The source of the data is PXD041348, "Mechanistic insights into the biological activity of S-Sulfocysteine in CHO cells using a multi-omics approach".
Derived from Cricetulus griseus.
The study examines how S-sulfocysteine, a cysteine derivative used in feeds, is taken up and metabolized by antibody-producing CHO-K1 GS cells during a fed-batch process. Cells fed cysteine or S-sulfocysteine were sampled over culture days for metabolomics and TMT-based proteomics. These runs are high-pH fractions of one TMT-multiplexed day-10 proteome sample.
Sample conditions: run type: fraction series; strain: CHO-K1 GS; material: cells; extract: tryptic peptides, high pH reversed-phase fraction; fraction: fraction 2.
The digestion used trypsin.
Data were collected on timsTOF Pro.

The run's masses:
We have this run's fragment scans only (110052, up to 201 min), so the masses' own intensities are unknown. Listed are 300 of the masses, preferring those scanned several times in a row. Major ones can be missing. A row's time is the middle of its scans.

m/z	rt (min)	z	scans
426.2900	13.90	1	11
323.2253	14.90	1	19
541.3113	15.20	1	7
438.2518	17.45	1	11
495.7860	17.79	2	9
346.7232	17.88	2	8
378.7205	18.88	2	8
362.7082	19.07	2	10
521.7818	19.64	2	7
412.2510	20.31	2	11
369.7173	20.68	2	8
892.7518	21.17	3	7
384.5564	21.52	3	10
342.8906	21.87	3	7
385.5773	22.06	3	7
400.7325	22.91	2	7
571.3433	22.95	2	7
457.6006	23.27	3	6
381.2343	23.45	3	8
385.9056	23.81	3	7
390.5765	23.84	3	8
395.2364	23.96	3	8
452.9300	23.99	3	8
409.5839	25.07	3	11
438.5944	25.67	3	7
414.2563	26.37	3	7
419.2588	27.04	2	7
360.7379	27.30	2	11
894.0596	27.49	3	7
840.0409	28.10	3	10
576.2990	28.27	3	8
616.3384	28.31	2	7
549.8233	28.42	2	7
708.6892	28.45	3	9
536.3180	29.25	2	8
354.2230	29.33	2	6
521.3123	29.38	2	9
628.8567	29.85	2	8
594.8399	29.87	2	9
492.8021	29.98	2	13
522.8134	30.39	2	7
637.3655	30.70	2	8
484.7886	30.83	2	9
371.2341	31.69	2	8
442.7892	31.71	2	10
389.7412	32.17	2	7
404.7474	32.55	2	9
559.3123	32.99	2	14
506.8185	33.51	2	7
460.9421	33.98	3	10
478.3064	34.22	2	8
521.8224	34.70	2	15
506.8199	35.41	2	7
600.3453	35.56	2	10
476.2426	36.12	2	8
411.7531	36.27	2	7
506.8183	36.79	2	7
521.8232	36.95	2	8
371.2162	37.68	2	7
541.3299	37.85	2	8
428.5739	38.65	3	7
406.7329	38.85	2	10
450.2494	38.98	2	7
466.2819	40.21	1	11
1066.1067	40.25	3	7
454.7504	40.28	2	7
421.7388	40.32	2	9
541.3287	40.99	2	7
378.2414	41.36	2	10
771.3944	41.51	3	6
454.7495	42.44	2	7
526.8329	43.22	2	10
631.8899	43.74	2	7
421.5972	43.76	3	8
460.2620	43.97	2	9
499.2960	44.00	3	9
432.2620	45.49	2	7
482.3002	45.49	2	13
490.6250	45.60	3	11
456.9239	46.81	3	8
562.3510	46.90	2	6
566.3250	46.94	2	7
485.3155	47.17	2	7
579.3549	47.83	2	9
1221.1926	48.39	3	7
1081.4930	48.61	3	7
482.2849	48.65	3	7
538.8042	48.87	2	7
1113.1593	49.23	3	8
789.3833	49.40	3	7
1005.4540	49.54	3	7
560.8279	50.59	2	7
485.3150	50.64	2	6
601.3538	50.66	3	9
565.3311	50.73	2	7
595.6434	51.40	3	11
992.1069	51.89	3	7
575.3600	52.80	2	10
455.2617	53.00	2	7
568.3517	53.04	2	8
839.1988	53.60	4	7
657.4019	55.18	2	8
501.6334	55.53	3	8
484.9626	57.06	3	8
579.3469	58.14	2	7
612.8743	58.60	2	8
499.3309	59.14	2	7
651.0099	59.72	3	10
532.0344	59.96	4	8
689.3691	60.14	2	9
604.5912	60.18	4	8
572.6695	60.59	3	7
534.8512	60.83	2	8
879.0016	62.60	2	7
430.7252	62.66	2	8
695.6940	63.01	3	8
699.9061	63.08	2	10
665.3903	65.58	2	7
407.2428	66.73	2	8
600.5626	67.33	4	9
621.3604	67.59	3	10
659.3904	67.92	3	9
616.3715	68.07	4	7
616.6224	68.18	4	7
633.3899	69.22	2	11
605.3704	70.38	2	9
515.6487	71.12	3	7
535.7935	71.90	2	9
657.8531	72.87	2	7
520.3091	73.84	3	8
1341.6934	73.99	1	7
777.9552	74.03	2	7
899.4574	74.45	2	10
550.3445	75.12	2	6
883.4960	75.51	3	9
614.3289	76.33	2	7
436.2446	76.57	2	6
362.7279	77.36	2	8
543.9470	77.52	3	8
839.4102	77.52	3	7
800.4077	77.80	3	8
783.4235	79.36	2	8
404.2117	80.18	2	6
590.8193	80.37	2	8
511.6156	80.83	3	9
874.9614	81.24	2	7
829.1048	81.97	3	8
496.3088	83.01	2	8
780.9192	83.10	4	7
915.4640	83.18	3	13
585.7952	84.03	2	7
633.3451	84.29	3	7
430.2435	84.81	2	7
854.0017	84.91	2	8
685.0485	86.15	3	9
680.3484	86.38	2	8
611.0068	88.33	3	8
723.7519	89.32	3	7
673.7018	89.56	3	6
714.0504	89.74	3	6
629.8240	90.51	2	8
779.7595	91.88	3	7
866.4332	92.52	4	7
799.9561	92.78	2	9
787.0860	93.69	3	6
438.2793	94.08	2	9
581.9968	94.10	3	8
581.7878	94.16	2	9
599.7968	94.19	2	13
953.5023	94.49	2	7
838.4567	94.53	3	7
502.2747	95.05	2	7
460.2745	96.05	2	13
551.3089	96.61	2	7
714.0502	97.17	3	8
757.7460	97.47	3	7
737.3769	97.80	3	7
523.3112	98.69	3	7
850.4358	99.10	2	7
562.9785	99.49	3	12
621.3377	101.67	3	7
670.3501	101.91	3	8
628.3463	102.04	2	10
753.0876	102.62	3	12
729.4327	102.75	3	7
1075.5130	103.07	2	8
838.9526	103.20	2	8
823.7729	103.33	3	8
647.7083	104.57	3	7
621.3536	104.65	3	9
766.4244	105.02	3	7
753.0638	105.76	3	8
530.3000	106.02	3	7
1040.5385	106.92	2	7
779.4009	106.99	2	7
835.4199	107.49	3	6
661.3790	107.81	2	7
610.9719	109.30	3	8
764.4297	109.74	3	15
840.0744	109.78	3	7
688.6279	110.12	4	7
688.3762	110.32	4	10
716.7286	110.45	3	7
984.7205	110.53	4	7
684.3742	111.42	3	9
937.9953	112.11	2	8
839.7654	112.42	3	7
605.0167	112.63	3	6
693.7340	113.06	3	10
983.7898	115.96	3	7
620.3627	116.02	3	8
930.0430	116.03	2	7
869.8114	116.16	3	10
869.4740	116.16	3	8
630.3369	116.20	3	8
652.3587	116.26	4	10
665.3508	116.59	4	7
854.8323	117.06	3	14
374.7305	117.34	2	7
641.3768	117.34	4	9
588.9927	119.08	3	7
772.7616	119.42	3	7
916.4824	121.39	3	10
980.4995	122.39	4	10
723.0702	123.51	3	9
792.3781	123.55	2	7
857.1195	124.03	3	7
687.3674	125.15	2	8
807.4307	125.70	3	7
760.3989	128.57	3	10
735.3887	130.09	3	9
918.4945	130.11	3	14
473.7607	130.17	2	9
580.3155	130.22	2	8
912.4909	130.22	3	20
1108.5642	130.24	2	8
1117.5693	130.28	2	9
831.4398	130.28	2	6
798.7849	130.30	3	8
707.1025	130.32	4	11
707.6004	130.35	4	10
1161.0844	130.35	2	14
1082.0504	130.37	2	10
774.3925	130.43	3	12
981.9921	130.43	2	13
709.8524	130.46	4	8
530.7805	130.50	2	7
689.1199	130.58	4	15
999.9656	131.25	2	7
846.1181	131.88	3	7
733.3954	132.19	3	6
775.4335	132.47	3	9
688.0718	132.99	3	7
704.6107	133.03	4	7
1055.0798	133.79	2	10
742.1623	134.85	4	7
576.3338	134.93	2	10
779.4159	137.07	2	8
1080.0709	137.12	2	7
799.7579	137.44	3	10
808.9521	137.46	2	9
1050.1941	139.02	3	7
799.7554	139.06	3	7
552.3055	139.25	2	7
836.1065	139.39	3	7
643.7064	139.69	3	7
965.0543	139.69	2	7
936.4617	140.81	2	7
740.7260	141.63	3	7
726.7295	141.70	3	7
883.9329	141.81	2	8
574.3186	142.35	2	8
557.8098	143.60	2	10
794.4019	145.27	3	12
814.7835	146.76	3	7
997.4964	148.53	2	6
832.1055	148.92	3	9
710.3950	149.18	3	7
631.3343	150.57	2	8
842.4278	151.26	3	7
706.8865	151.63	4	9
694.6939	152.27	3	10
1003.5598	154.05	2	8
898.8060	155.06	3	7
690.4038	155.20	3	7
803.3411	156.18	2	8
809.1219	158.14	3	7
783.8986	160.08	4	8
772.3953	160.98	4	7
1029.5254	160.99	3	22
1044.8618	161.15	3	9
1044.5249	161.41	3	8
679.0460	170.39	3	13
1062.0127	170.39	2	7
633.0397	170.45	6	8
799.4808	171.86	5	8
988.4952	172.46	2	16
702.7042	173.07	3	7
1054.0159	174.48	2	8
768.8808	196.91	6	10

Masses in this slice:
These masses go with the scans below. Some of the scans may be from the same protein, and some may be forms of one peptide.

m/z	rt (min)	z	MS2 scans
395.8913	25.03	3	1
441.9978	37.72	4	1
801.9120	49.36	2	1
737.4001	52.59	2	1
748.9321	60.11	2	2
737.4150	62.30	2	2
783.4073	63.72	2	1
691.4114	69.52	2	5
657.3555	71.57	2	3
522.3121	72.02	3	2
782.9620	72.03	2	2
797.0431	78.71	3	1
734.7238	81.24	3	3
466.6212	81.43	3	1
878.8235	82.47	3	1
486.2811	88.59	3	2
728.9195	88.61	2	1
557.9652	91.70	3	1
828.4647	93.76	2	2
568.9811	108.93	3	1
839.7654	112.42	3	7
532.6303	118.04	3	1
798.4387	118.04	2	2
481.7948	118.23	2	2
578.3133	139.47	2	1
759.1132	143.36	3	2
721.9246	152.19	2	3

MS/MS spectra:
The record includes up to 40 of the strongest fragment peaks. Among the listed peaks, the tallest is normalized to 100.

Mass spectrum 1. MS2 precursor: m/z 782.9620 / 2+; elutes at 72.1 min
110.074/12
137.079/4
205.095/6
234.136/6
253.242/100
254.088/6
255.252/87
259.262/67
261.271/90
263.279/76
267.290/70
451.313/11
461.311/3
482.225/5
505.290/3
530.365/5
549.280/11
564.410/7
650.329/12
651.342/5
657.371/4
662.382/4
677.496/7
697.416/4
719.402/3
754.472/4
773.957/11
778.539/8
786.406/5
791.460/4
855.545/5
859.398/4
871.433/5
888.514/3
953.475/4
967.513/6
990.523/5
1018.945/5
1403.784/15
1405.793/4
Annotation:
451.313,y1 +K[TMTpro]
564.410,y2 +L
677.496,y3 +L
778.539,y4 +T
549.280,b2 +[TMTpro]-ED
650.329,b3 +T
773.957,parent-H2O 2+
110.074,imm. H
Candidate: [TMTpro]-EDTHTLLK[TMTpro] (probable)
From: Eukaryotic translation elongation factor 1 epsilon-1 (EEF1E1, P70102)

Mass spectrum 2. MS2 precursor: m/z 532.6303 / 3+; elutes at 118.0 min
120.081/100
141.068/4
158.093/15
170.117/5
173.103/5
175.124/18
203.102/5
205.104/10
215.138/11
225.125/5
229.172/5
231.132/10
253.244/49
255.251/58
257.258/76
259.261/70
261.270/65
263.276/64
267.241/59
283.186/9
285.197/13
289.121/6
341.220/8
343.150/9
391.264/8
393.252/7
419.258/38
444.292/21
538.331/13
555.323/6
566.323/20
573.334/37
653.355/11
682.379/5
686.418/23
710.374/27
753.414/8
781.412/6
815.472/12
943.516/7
Annotation:
444.292,y4
573.334,y5 +E
686.418,y6 +L
943.516,y9 +GAE
419.258,b1 +[TMTpro]-N
566.323,b2 +F
653.355,b3 +S
710.374,b4 +G
781.412,b5 +A
158.093,y1-NH3
555.323,y5-H2O
391.264,a1
538.331,a2
682.379,a4
753.414,a5
120.081,imm. F
Candidate: [TMTpro]-NFSGAELEGLVR (secure)
From: Vesicle-fusing ATPase (NSF, P18708)

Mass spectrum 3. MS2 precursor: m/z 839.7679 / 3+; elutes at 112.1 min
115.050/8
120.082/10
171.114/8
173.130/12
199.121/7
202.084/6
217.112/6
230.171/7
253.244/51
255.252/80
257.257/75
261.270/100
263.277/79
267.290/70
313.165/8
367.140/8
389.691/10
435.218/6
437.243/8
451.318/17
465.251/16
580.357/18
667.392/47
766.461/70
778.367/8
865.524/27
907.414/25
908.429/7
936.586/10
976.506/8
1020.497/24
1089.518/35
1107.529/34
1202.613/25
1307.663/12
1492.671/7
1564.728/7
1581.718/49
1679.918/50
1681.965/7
Annotation:
451.318,y1 +K[TMTpro]
580.357,y2 +E
667.392,y3 +S
766.461,y4 +V
865.524,y5 +V
465.251,b1 +[TMTpro]-C[Carbamidomethyl]
778.367,b4 +PTD
907.414,b5 +E
1020.497,b6 +L
1107.529,b7 +S
1307.663,b9 +LS
1581.718,b11 +NC[Carbamidomethyl]
1089.518,b7-H2O
1202.613,b8-H2O
437.243,a1
Candidate: [TMTpro]-C[Carbamidomethyl]PTDELSLSNC[Carbamidomethyl]AVVSEK[TMTpro] (secure)
From: Vesicle-fusing ATPase (NSF, P18708)

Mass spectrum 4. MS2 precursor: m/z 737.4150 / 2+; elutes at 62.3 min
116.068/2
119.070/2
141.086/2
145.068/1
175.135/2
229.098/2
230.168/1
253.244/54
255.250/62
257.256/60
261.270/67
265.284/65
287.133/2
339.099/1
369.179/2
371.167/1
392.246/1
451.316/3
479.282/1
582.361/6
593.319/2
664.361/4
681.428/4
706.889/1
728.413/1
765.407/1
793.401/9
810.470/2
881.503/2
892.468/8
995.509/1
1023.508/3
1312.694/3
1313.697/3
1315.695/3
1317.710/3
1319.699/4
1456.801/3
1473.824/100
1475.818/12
Annotation:
451.316,y1 +K[TMTpro]
582.361,y2 +M
681.428,y3 +V
810.470,y4 +E
881.503,y5 +A
392.246,b1 +[TMTpro]-S
479.282,b2 +S
593.319,b3 +N
664.361,b4 +A
793.401,b5 +E
892.468,b6 +V
1023.508,b7 +M
765.407,a5
995.509,a7
728.413,parent-H2O 2+
1473.824,parent
Candidate: [TMTpro]-SSNAEVMK[TMTpro] (probable)
From: Leucine-rich repeat protein SHOC-2 (Shoc2, G3I6S5)

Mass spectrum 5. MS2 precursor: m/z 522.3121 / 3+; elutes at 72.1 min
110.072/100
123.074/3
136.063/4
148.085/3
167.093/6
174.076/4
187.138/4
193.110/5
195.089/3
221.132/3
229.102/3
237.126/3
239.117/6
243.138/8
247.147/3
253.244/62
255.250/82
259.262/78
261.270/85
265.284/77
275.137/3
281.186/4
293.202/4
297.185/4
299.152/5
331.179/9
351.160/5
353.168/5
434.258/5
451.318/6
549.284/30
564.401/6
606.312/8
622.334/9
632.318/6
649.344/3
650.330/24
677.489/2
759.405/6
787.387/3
Same neutral mass as scan 1, in a different charge state and at about the same time. The peaks in common include that scan's b2, b3, y1, y2 and y3.
Annotation:
451.318,y1 +K[TMTpro]
564.401,y2 +L
677.489,y3 +L
434.258,b1 +[TMTpro]-E
549.284,b2 +D
650.330,b3 +T
787.387,b4 +H
632.318,b3-H2O
622.334,a3
110.072,imm. H
Candidate: [TMTpro]-EDTHTLLK[TMTpro] (secure)
From: Eukaryotic translation elongation factor 1 epsilon-1 (EEF1E1, P70102)

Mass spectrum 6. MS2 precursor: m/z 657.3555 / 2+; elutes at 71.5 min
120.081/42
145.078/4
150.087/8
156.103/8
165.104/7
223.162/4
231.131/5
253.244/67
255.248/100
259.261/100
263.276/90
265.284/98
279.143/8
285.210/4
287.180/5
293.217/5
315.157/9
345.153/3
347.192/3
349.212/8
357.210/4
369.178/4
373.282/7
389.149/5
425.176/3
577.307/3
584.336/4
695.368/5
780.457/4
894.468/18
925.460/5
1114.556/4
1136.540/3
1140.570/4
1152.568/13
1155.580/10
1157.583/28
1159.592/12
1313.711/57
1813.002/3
Annotation:
894.468,y7
695.368,b3 +[TMTpro]-DFQ
925.460,b5 +TE
120.081,imm. F
Candidate: [TMTpro]-DFQTETIR (probable)
From: UBX domain-containing protein 7 (Ubxn7, A0A8C2MX41)

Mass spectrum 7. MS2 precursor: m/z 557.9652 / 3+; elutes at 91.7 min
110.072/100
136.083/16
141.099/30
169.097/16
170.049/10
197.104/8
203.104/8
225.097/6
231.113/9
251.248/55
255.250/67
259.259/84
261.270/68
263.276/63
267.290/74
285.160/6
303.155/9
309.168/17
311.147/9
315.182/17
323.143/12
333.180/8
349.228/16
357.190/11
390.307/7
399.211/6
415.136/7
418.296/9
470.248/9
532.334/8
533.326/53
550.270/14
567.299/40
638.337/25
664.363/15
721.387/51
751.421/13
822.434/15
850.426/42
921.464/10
Annotation:
399.211,y3 +SHR
470.248,y4 +A
567.299,y5 +P
638.337,y6 +A
751.421,y7 +L
418.296,b1 +[TMTpro]-L
533.326,b2 +D
664.363,b3 +M
721.387,b4 +G
850.426,b5 +E
921.464,b6 +A
550.270,y5-NH3
390.307,a1
822.434,a5
110.072,imm. H
Candidate: [TMTpro]-LDMGEALAPASHR (secure)
From: Proline-, glutamic acid- and leucine-rich protein 1 (Pelp1, A0A8C2LCM9)

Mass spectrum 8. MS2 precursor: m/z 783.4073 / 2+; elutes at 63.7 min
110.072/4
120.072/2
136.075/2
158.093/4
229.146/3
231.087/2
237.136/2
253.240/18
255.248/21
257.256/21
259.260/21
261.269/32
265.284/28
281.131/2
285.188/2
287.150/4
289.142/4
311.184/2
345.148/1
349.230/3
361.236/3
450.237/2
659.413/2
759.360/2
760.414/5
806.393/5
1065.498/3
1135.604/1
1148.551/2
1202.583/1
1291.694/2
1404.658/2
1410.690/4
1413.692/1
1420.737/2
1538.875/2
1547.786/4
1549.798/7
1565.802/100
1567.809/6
Annotation:
760.414,y7
806.393,b5
1065.498,b7 +VC[Carbamidomethyl]
158.093,y1-NH3
1565.802,parent
Candidate: [TMTpro]-NANSDVC[Carbamidomethyl]AAALR (uncertain)
From: Proline-, glutamic acid- and leucine-rich protein 1 (Pelp1, A0A8C2LCM9), if the peptide is right

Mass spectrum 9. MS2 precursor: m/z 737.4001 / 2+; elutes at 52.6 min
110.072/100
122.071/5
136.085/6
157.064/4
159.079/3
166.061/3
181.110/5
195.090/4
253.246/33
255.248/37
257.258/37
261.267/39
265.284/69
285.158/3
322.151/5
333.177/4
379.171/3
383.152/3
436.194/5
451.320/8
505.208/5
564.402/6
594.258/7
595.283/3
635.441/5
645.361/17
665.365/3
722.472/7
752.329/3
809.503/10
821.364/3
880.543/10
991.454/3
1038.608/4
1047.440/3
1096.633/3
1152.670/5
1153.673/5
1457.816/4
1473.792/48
Annotation:
451.320,y1 +K[TMTpro]
564.402,y2 +L
635.441,y3 +A
722.472,y4 +S
809.503,y5 +S
880.543,y6 +A
1038.608,y8 +SA
645.361,y11 2+ +HGG
322.151,b3 +[Acetyl]-AAH
379.171,b4 +G
436.194,b5 +G
594.258,b7 +SA
752.329,b9 +AS
505.208,b6-H2O
1473.792,parent
110.072,imm. H
Candidate: [Acetyl]-AAHGGSAASSALK[TMTpro] (secure)
From: UBX domain-containing protein 7 (Ubxn7, A0A8C2MX41)

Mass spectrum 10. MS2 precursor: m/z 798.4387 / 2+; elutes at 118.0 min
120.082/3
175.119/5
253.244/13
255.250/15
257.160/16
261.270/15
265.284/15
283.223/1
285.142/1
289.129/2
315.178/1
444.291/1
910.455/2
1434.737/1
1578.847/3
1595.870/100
Annotation:
175.119,y1 +R
444.291,y4 +GLV
910.455,b6
257.160,y2-NH3
1595.870,parent
120.082,imm. F
Candidate: [TMTpro]-NFSGAELEGLVR (probable)
From: Vesicle-fusing ATPase (NSF, P18708)

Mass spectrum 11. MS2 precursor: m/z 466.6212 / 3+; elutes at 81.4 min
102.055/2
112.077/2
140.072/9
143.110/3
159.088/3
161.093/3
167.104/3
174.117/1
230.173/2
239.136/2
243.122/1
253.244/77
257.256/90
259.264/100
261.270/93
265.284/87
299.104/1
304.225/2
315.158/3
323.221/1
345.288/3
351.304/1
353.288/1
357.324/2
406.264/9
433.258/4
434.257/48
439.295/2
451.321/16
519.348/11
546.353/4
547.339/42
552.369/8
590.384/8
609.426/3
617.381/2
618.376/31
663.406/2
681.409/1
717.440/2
Annotation:
451.321,y1 +K[TMTpro]
552.369,y2 +T
681.409,y3 +E
434.257,b1 +[TMTpro]-E
547.339,b2 +L
618.376,b3 +A
717.440,b4 +V
663.406,y3-H2O
406.264,a1
519.348,a2
590.384,a3
102.055,imm. E
Candidate: [TMTpro]-ELAVETK[TMTpro] (secure)
From: Vesicle-fusing ATPase (NSF, P18708)

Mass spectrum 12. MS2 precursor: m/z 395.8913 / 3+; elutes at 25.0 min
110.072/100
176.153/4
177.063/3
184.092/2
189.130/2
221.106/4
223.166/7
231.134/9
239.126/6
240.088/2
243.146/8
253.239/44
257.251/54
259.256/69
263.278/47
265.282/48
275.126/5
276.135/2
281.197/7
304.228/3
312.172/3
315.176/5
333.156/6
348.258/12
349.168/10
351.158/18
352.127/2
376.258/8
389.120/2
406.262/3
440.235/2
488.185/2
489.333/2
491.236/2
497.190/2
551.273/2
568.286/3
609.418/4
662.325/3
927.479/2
Annotation:
312.172,y2 +HR
440.235,y3 +Q
568.286,y4 +Q
349.168,y5 2+ +E
376.258,b1 +[TMTpro]-A
489.333,b2 +L
551.273,y4-NH3
276.135,y4-NH3 2+
348.258,a1
110.072,imm. H
Candidate: [TMTpro]-ALEQQHR (favoured); [TMTpro]-IAEGGAAHR (outside chance)
The fragments do not clearly separate these candidates.
From: Thioredoxin domain containing 11 (Txndc11, A0A8C2QJE5), if the peptide is right

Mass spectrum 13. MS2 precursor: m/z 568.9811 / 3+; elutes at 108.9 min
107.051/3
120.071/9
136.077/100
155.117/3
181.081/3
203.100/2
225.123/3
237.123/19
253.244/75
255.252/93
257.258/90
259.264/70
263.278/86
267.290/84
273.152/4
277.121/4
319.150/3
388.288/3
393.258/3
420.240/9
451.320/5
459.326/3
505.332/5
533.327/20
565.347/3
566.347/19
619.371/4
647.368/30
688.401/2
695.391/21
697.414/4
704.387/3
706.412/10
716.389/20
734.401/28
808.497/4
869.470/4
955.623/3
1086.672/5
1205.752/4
Annotation:
451.320,y1 +K[TMTpro]
566.347,y2 +D
695.391,y3 +E
420.240,b1 +[TMTpro]-D
533.327,b2 +L
647.368,b3 +N
734.401,b4 +S
716.389,b4-H2O
505.332,a2
619.371,a3
136.077,imm. Y
Candidate: [TMTpro]-DLNSYLEDK[TMTpro] (secure)
From: Eukaryotic translation elongation factor 1 epsilon-1 (EEF1E1, P70102)

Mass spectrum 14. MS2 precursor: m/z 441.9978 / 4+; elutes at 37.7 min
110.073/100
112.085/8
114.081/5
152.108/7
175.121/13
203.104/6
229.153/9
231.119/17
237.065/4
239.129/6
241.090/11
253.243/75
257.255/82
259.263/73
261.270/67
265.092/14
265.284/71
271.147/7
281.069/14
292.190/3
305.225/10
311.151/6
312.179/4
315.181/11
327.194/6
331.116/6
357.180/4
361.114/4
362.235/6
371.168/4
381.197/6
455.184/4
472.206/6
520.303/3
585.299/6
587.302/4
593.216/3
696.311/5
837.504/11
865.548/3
Annotation:
175.121,y1 +R
312.179,y2 +H
472.206,y3 +C[Carbamidomethyl]
585.299,y4 +L
357.180,y5 2+ +Q
455.184,y3-NH3
696.311,y5-NH3
110.073,imm. H
Candidate: [TMTpro]-K[TMTpro]EGEQLC[Carbamidomethyl]HR (secure)
From: DEP domain-containing mTOR-interacting protein isoform X2 (Deptor, A0A9J7HAB6)

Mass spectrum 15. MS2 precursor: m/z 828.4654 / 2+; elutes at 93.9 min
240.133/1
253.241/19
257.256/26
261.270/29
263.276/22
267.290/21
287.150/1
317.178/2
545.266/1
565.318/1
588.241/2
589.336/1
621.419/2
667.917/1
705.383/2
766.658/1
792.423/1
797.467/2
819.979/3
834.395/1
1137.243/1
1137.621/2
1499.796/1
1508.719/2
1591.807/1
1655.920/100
Annotation:
621.419,y3 +AVK[TMTpro]
1137.621,y7
705.383,b3 +[TMTpro]-DVW
792.423,b4 +S
1655.920,parent
Candidate: [TMTpro]-DVWSNEAVK[TMTpro] (probable)
From: UBX domain-containing protein 7 (Ubxn7, A0A8C2MX41)

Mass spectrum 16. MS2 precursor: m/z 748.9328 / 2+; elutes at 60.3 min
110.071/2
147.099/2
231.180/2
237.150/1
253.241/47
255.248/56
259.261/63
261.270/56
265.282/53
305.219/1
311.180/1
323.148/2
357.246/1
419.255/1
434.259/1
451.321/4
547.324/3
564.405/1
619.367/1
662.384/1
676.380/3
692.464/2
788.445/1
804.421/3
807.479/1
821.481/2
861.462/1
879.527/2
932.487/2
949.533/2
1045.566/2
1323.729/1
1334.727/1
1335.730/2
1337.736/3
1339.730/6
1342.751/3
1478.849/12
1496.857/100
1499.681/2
Annotation:
451.321,y1 +K[TMTpro]
821.481,y6
434.259,b1 +[TMTpro]-E
676.380,b3 +LE
861.462,b5 +GQ
619.367,y4-NH3
1496.857,parent
Candidate: [TMTpro]-ELEGQGGAK[TMTpro] (probable)
From: Thioredoxin domain containing 11 (Txndc11, A0A8C2QJE5)

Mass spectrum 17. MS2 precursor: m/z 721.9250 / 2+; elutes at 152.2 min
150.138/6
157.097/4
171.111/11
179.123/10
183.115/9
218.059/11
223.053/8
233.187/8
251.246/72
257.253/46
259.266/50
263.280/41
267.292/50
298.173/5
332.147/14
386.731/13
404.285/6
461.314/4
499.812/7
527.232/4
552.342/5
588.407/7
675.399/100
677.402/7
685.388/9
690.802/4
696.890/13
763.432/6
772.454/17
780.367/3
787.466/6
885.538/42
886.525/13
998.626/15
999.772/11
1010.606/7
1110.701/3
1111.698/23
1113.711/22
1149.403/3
Annotation: none made
Candidate: not identified

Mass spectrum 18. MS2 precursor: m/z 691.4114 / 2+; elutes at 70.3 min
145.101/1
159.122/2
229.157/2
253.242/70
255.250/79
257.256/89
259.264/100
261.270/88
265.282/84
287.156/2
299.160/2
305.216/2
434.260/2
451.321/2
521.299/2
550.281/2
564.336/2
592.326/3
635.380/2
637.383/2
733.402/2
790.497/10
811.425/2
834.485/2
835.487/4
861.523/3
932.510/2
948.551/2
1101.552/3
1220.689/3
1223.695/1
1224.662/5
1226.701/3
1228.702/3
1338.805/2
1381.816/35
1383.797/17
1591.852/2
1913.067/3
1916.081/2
Annotation:
451.321,y1 +K[TMTpro]
790.497,y4 +PLE
861.523,y5 +A
948.551,y6 +S
434.260,b1 +[TMTpro]-E
521.299,b2 +S
592.326,b3 +A
564.336,a3
1381.816,parent
305.216,cleaved tag
Candidate: [TMTpro]-ESAPLEK[TMTpro] (probable)
From: Thioredoxin domain containing 11 (Txndc11, A0A8C2QJE5)

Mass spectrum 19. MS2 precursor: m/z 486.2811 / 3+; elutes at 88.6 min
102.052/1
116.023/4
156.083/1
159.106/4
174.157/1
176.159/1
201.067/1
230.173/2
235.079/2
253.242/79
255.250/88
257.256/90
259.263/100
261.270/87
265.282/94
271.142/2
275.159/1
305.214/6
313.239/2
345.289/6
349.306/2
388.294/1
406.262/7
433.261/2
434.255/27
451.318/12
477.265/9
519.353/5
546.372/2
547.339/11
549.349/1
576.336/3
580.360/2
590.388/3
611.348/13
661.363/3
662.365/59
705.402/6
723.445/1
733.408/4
Annotation:
451.318,y1 +K[TMTpro]
611.348,y2 +C[Carbamidomethyl]
434.255,b1 +[TMTpro]-E
547.339,b2 +I
662.365,b3 +D
733.408,b4 +A
406.262,a1
705.402,a4
305.214,cleaved tag
Candidate: [TMTpro]-EIDAIC[Carbamidomethyl]K[TMTpro] (probable)
From: Vesicle-fusing ATPase (NSF, P18708)

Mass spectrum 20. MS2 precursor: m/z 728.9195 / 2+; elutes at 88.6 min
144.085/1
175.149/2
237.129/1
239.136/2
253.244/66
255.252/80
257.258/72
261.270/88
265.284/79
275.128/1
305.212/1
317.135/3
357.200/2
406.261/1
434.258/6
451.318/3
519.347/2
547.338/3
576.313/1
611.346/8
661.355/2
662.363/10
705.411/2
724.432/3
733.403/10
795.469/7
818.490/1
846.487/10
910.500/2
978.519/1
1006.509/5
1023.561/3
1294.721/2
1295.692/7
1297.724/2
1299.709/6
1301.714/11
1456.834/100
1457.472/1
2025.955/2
The same neutral mass as scan 19, at another charge and at about the same time. Shared peaks include that scan's b1, b2, b3, b4, y1 and y2.
Annotation:
451.318,y1 +K[TMTpro]
611.346,y2 +C[Carbamidomethyl]
724.432,y3 +I
795.469,y4 +A
910.500,y5 +D
434.258,b1 +[TMTpro]-E
547.338,b2 +I
662.363,b3 +D
733.403,b4 +A
846.487,b5 +I
1006.509,b6 +C[Carbamidomethyl]
406.261,a1
519.347,a2
705.411,a4
818.490,a5
978.519,a6
1456.834,parent
305.212,cleaved tag
Candidate: [TMTpro]-EIDAIC[Carbamidomethyl]K[TMTpro] (probable)
From: Vesicle-fusing ATPase (NSF, P18708)

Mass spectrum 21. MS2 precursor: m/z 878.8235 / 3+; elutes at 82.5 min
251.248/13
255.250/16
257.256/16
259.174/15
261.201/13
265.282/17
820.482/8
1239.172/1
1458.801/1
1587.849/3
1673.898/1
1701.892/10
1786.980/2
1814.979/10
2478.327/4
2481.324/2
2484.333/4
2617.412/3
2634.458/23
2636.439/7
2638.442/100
Annotation:
820.482,y5
1458.801,b7
1587.849,b8 +E
1701.892,b9 +N
1814.979,b10 +I
1673.898,a9
1786.980,a10
2634.458,parent
Candidate: [TMTpro]-K[TMTpro]QAEETYENIPGQSK[TMTpro] (probable)
From: Importin-5 (A0A8C2LJ38)

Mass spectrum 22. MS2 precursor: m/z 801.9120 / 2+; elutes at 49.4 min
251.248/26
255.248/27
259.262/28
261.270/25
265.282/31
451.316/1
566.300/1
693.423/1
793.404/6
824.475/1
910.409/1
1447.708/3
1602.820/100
Annotation:
451.316,y1 +K[TMTpro]
693.423,y3 +QN
824.475,y4 +M
910.409,b5
566.300,a2
793.404,parent-NH3 2+
1602.820,parent
Candidate: [TMTpro]-EC[Carbamidomethyl]GQMQNK[TMTpro] (probable)
From: UBX domain-containing protein 7 (Ubxn7, A0A8C2MX41)

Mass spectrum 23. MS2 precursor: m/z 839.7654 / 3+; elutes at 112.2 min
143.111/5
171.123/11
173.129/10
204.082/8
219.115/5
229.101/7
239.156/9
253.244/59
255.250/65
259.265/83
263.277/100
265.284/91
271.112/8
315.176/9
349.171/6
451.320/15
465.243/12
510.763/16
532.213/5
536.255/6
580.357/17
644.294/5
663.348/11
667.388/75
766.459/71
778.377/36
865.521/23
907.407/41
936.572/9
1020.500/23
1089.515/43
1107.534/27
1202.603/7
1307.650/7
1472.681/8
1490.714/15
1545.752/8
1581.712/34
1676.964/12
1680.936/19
The same precursor as scan 3 and at about the same time. The peaks in common include scan 3's b7, b9, b11, y1, y2, y3, y4 and y5.
Annotation:
451.320,y1 +K[TMTpro]
580.357,y2 +E
667.388,y3 +S
766.459,y4 +V
865.521,y5 +V
936.572,y6 +A
465.243,b1 +[TMTpro]-C[Carbamidomethyl]
663.348,b3 +PT
778.377,b4 +D
907.407,b5 +E
1020.500,b6 +L
1107.534,b7 +S
1307.650,b9 +LS
1581.712,b11 +NC[Carbamidomethyl]
1089.515,b7-H2O
1202.603,b8-H2O
Candidate: [TMTpro]-C[Carbamidomethyl]PTDELSLSNC[Carbamidomethyl]AVVSEK[TMTpro] (secure)
From: Vesicle-fusing ATPase (NSF, P18708)

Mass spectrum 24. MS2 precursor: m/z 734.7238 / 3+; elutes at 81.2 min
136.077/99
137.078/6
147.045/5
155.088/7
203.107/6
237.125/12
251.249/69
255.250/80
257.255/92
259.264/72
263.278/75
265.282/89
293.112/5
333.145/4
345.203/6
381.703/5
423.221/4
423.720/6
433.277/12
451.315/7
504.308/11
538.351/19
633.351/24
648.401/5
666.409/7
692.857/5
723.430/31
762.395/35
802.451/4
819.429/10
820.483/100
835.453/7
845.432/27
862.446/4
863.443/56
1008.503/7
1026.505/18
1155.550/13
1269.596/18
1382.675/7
Relative to scan 21, this peptide measures about 432.30 Da lighter. The peaks in common include that scan's y5. Moved by the same mass: scan 21's b7 to 1026.505 (b6 here), b8 to 1155.550 (b7 here), b9 to 1269.596 (b8 here), b10 to 1382.675 (b9 here).
Annotation:
451.315,y1 +K[TMTpro]
538.351,y2 +S
666.409,y3 +Q
723.430,y4 +G
820.483,y5 +P
433.277,b1 +[TMTpro]-Q
504.308,b2 +A
633.351,b3 +E
762.395,b4 +E
863.443,b5 +T
1026.505,b6 +Y
1155.550,b7 +E
1269.596,b8 +N
1382.675,b9 +I
648.401,y3-H2O
845.432,b5-H2O
1008.503,b6-H2O
293.112,internal YE
136.077,imm. Y
Candidate: [TMTpro]-QAEETYENIPGQSK[TMTpro] (secure)
From: Importin-5 (A0A8C2LJ38)

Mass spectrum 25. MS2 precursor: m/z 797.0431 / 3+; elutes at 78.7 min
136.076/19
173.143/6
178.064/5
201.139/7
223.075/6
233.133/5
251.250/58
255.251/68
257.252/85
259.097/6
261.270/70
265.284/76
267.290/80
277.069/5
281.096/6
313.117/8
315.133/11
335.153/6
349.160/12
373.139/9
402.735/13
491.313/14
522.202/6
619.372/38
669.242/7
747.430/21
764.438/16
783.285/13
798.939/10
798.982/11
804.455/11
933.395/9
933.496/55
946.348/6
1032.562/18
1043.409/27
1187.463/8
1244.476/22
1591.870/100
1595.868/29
Annotation:
669.242,y5
783.285,y6 +N
946.348,y7 +Y
1043.409,y8 +P
522.202,y8 2+
1187.463,y10 +GS
1244.476,y11 +G
491.313,b2 +[TMTpro]-SV
619.372,b3 +Q
747.430,b4 +Q
804.455,b5 +G
933.496,b6 +E
1032.562,b7 +V
136.076,imm. Y
Candidate: [TMTpro]-SVQQGEVLGGSPYNSSC[Carbamidomethyl]C[Carbamidomethyl]R (secure)
From: Proline-, glutamic acid- and leucine-rich protein 1 (Pelp1, A0A8C2LCM9)

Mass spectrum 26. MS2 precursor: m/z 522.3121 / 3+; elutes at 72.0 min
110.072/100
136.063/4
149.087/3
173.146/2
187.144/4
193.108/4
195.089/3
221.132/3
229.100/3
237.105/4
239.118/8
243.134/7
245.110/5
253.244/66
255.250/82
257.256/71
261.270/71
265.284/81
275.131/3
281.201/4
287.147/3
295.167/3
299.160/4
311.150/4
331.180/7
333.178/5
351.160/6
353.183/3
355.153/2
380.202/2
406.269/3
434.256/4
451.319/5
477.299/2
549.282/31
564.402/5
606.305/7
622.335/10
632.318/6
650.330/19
The same precursor as scan 5 and at about the same time. The peaks in common include that scan's b1, b2, b3, y1 and y2.
Annotation:
451.319,y1 +K[TMTpro]
564.402,y2 +L
434.256,b1 +[TMTpro]-E
549.282,b2 +D
650.330,b3 +T
632.318,b3-H2O
622.335,a3
110.072,imm. H
Candidate: [TMTpro]-EDTHTLLK[TMTpro] (secure)
From: Eukaryotic translation elongation factor 1 epsilon-1 (EEF1E1, P70102)

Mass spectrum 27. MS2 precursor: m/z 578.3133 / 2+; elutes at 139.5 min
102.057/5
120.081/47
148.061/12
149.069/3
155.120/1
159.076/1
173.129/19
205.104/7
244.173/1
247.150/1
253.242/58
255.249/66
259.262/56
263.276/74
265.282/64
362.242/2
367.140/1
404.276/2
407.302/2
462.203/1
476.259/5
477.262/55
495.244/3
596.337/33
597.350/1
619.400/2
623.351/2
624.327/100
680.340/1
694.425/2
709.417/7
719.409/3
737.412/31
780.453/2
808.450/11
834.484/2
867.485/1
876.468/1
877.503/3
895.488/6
Annotation:
148.061,y1 +E
362.242,b1 +[TMTpro]-G
477.262,b2 +D
624.327,b3 +F
737.412,b4 +L
808.450,b5 +A
895.488,b6 +S
719.409,b4-H2O
596.337,a3
709.417,a4
780.453,a5
867.485,a6
159.076,internal AS
120.081,imm. F
Candidate: [TMTpro]-GDFLASLE (secure)
From: Vesicle-fusing ATPase (NSF, P18708)

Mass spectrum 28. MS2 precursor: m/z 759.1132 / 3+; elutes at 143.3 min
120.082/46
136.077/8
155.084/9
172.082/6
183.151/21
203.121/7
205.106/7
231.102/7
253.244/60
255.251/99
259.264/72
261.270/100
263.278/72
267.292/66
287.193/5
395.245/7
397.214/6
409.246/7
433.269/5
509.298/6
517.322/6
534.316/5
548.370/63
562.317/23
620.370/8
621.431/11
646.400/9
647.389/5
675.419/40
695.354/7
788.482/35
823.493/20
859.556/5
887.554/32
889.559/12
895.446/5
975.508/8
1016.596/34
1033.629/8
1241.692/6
Annotation:
548.370,y2 +PK[TMTpro]
823.493,y5 +FGA
1033.629,y7 +PL
517.322,y7 2+
433.269,b1 +[TMTpro]-Q
562.317,b2 +E
788.482,b4 +IL
887.554,b5 +V
1016.596,b6 +E
534.316,a2
859.556,a5
120.082,imm. F
Candidate: [TMTpro]-QEILVEPEPLFGAPK[TMTpro] (secure)
From: UBX domain-containing protein 7 (Ubxn7, A0A8C2MX41)

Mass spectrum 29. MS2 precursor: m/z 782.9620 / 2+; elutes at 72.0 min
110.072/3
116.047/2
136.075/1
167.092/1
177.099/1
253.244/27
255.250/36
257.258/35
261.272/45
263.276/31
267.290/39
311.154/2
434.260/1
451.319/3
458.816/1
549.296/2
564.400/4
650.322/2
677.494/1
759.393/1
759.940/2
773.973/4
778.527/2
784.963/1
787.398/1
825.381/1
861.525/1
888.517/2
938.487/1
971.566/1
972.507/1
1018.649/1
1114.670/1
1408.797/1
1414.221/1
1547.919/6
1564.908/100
Same precursor as scan 1 and at about the same time. Recurring here: scan 1's b3, y1, y2, y3 and y4.
Annotation:
451.319,y1 +K[TMTpro]
564.400,y2 +L
677.494,y3 +L
778.527,y4 +T
434.260,b1 +[TMTpro]-E
650.322,b3 +DT
787.398,b4 +H
759.393,a4
773.973,parent-H2O 2+
1564.908,parent
110.072,imm. H
Candidate: [TMTpro]-EDTHTLLK[TMTpro] (probable)
From: Eukaryotic translation elongation factor 1 epsilon-1 (EEF1E1, P70102)

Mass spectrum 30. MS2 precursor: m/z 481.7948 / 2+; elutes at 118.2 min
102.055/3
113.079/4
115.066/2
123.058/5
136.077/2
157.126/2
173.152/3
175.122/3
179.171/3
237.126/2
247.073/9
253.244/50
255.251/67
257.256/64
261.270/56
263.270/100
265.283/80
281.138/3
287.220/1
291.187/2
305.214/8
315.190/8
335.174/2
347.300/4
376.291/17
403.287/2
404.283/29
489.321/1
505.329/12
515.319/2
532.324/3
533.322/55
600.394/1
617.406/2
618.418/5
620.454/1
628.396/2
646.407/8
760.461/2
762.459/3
Annotation: none made
Candidate: none found

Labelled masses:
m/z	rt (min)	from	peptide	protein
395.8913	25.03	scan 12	[TMTpro]-ALEQQHR (uncertain)	Txndc11, if the peptide is right
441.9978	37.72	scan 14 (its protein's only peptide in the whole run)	[TMTpro]-K[TMTpro]EGEQLC[Carbamidomethyl]HR	Deptor (rests on one peptide)
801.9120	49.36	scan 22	[TMTpro]-EC[Carbamidomethyl]GQMQNK[TMTpro]	Ubxn7
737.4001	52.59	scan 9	[Acetyl]-AAHGGSAASSALK[TMTpro]	Ubxn7
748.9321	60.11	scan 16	[TMTpro]-ELEGQGGAK[TMTpro]	Txndc11
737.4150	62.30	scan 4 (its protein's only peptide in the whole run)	[TMTpro]-SSNAEVMK[TMTpro]	Shoc2 (rests on one peptide)
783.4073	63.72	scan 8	[TMTpro]-NANSDVC[Carbamidomethyl]AAALR (uncertain)	Pelp1, if the peptide is right
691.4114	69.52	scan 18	[TMTpro]-ESAPLEK[TMTpro]	Txndc11
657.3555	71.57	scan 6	[TMTpro]-DFQTETIR	Ubxn7
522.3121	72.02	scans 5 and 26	[TMTpro]-EDTHTLLK[TMTpro]	EEF1E1
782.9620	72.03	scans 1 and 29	[TMTpro]-EDTHTLLK[TMTpro]	EEF1E1
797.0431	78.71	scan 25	[TMTpro]-SVQQGEVLGGSPYNSSC[Carbamidomethyl]C[Carbamidomethyl]R	Pelp1
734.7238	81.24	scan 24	[TMTpro]-QAEETYENIPGQSK[TMTpro]	Importin-5 (A0A8C2LJ38)
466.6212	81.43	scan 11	[TMTpro]-ELAVETK[TMTpro]	NSF
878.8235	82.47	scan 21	[TMTpro]-K[TMTpro]QAEETYENIPGQSK[TMTpro]	Importin-5 (A0A8C2LJ38)
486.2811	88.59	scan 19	[TMTpro]-EIDAIC[Carbamidomethyl]K[TMTpro]	NSF
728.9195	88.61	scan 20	[TMTpro]-EIDAIC[Carbamidomethyl]K[TMTpro]	NSF
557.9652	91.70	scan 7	[TMTpro]-LDMGEALAPASHR	Pelp1
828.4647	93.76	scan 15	[TMTpro]-DVWSNEAVK[TMTpro]	Ubxn7
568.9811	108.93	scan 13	[TMTpro]-DLNSYLEDK[TMTpro]	EEF1E1
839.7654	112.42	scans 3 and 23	[TMTpro]-C[Carbamidomethyl]PTDELSLSNC[Carbamidomethyl]AVVSEK[TMTpro]	NSF
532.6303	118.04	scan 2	[TMTpro]-NFSGAELEGLVR	NSF
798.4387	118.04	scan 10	[TMTpro]-NFSGAELEGLVR	NSF
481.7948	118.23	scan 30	unlabelled	-
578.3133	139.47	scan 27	[TMTpro]-GDFLASLE	NSF
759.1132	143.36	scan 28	[TMTpro]-QEILVEPEPLFGAPK[TMTpro]	Ubxn7
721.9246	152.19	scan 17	unlabelled	-

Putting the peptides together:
- Scans 1, 5, 13, 26 and 29: 2 peptides of Eukaryotic translation elongation factor 1 epsilon-1 (EEF1E1, P70102). These scans cover residues 89-105 of its 174 residues.
- Scans 2, 3, 10, 11, 19, 20, 23 and 27: 5 peptides of Vesicle-fusing ATPase (NSF, P18708). These scans cover residues 11-27, 329-335, 428-446 and 478-485 of its 744 residues.
- Scans 6, 9, 15, 22 and 28: 5 peptides of UBX domain-containing protein 7 (Ubxn7, A0A8C2MX41). These scans cover residues 2-14, 85-99, 113-120, 159-166 and 186-194 of its 489 residues.
- Scans 7 and 25: 2 peptides of Proline-, glutamic acid- and leucine-rich protein 1 (Pelp1, A0A8C2LCM9). These scans cover residues 500-512 and 559-577 of its 1141 residues. Scan 8 may belong here too.
- Scans 16 and 18: 2 peptides of Thioredoxin domain containing 11 (Txndc11, A0A8C2QJE5). These scans cover residues 896-911 of its 944 residues. Scan 12 may belong here too.
- Scans 21 and 24: 2 peptides of Importin-5 (A0A8C2LJ38). These scans cover residues 27-41 of its 1037 residues.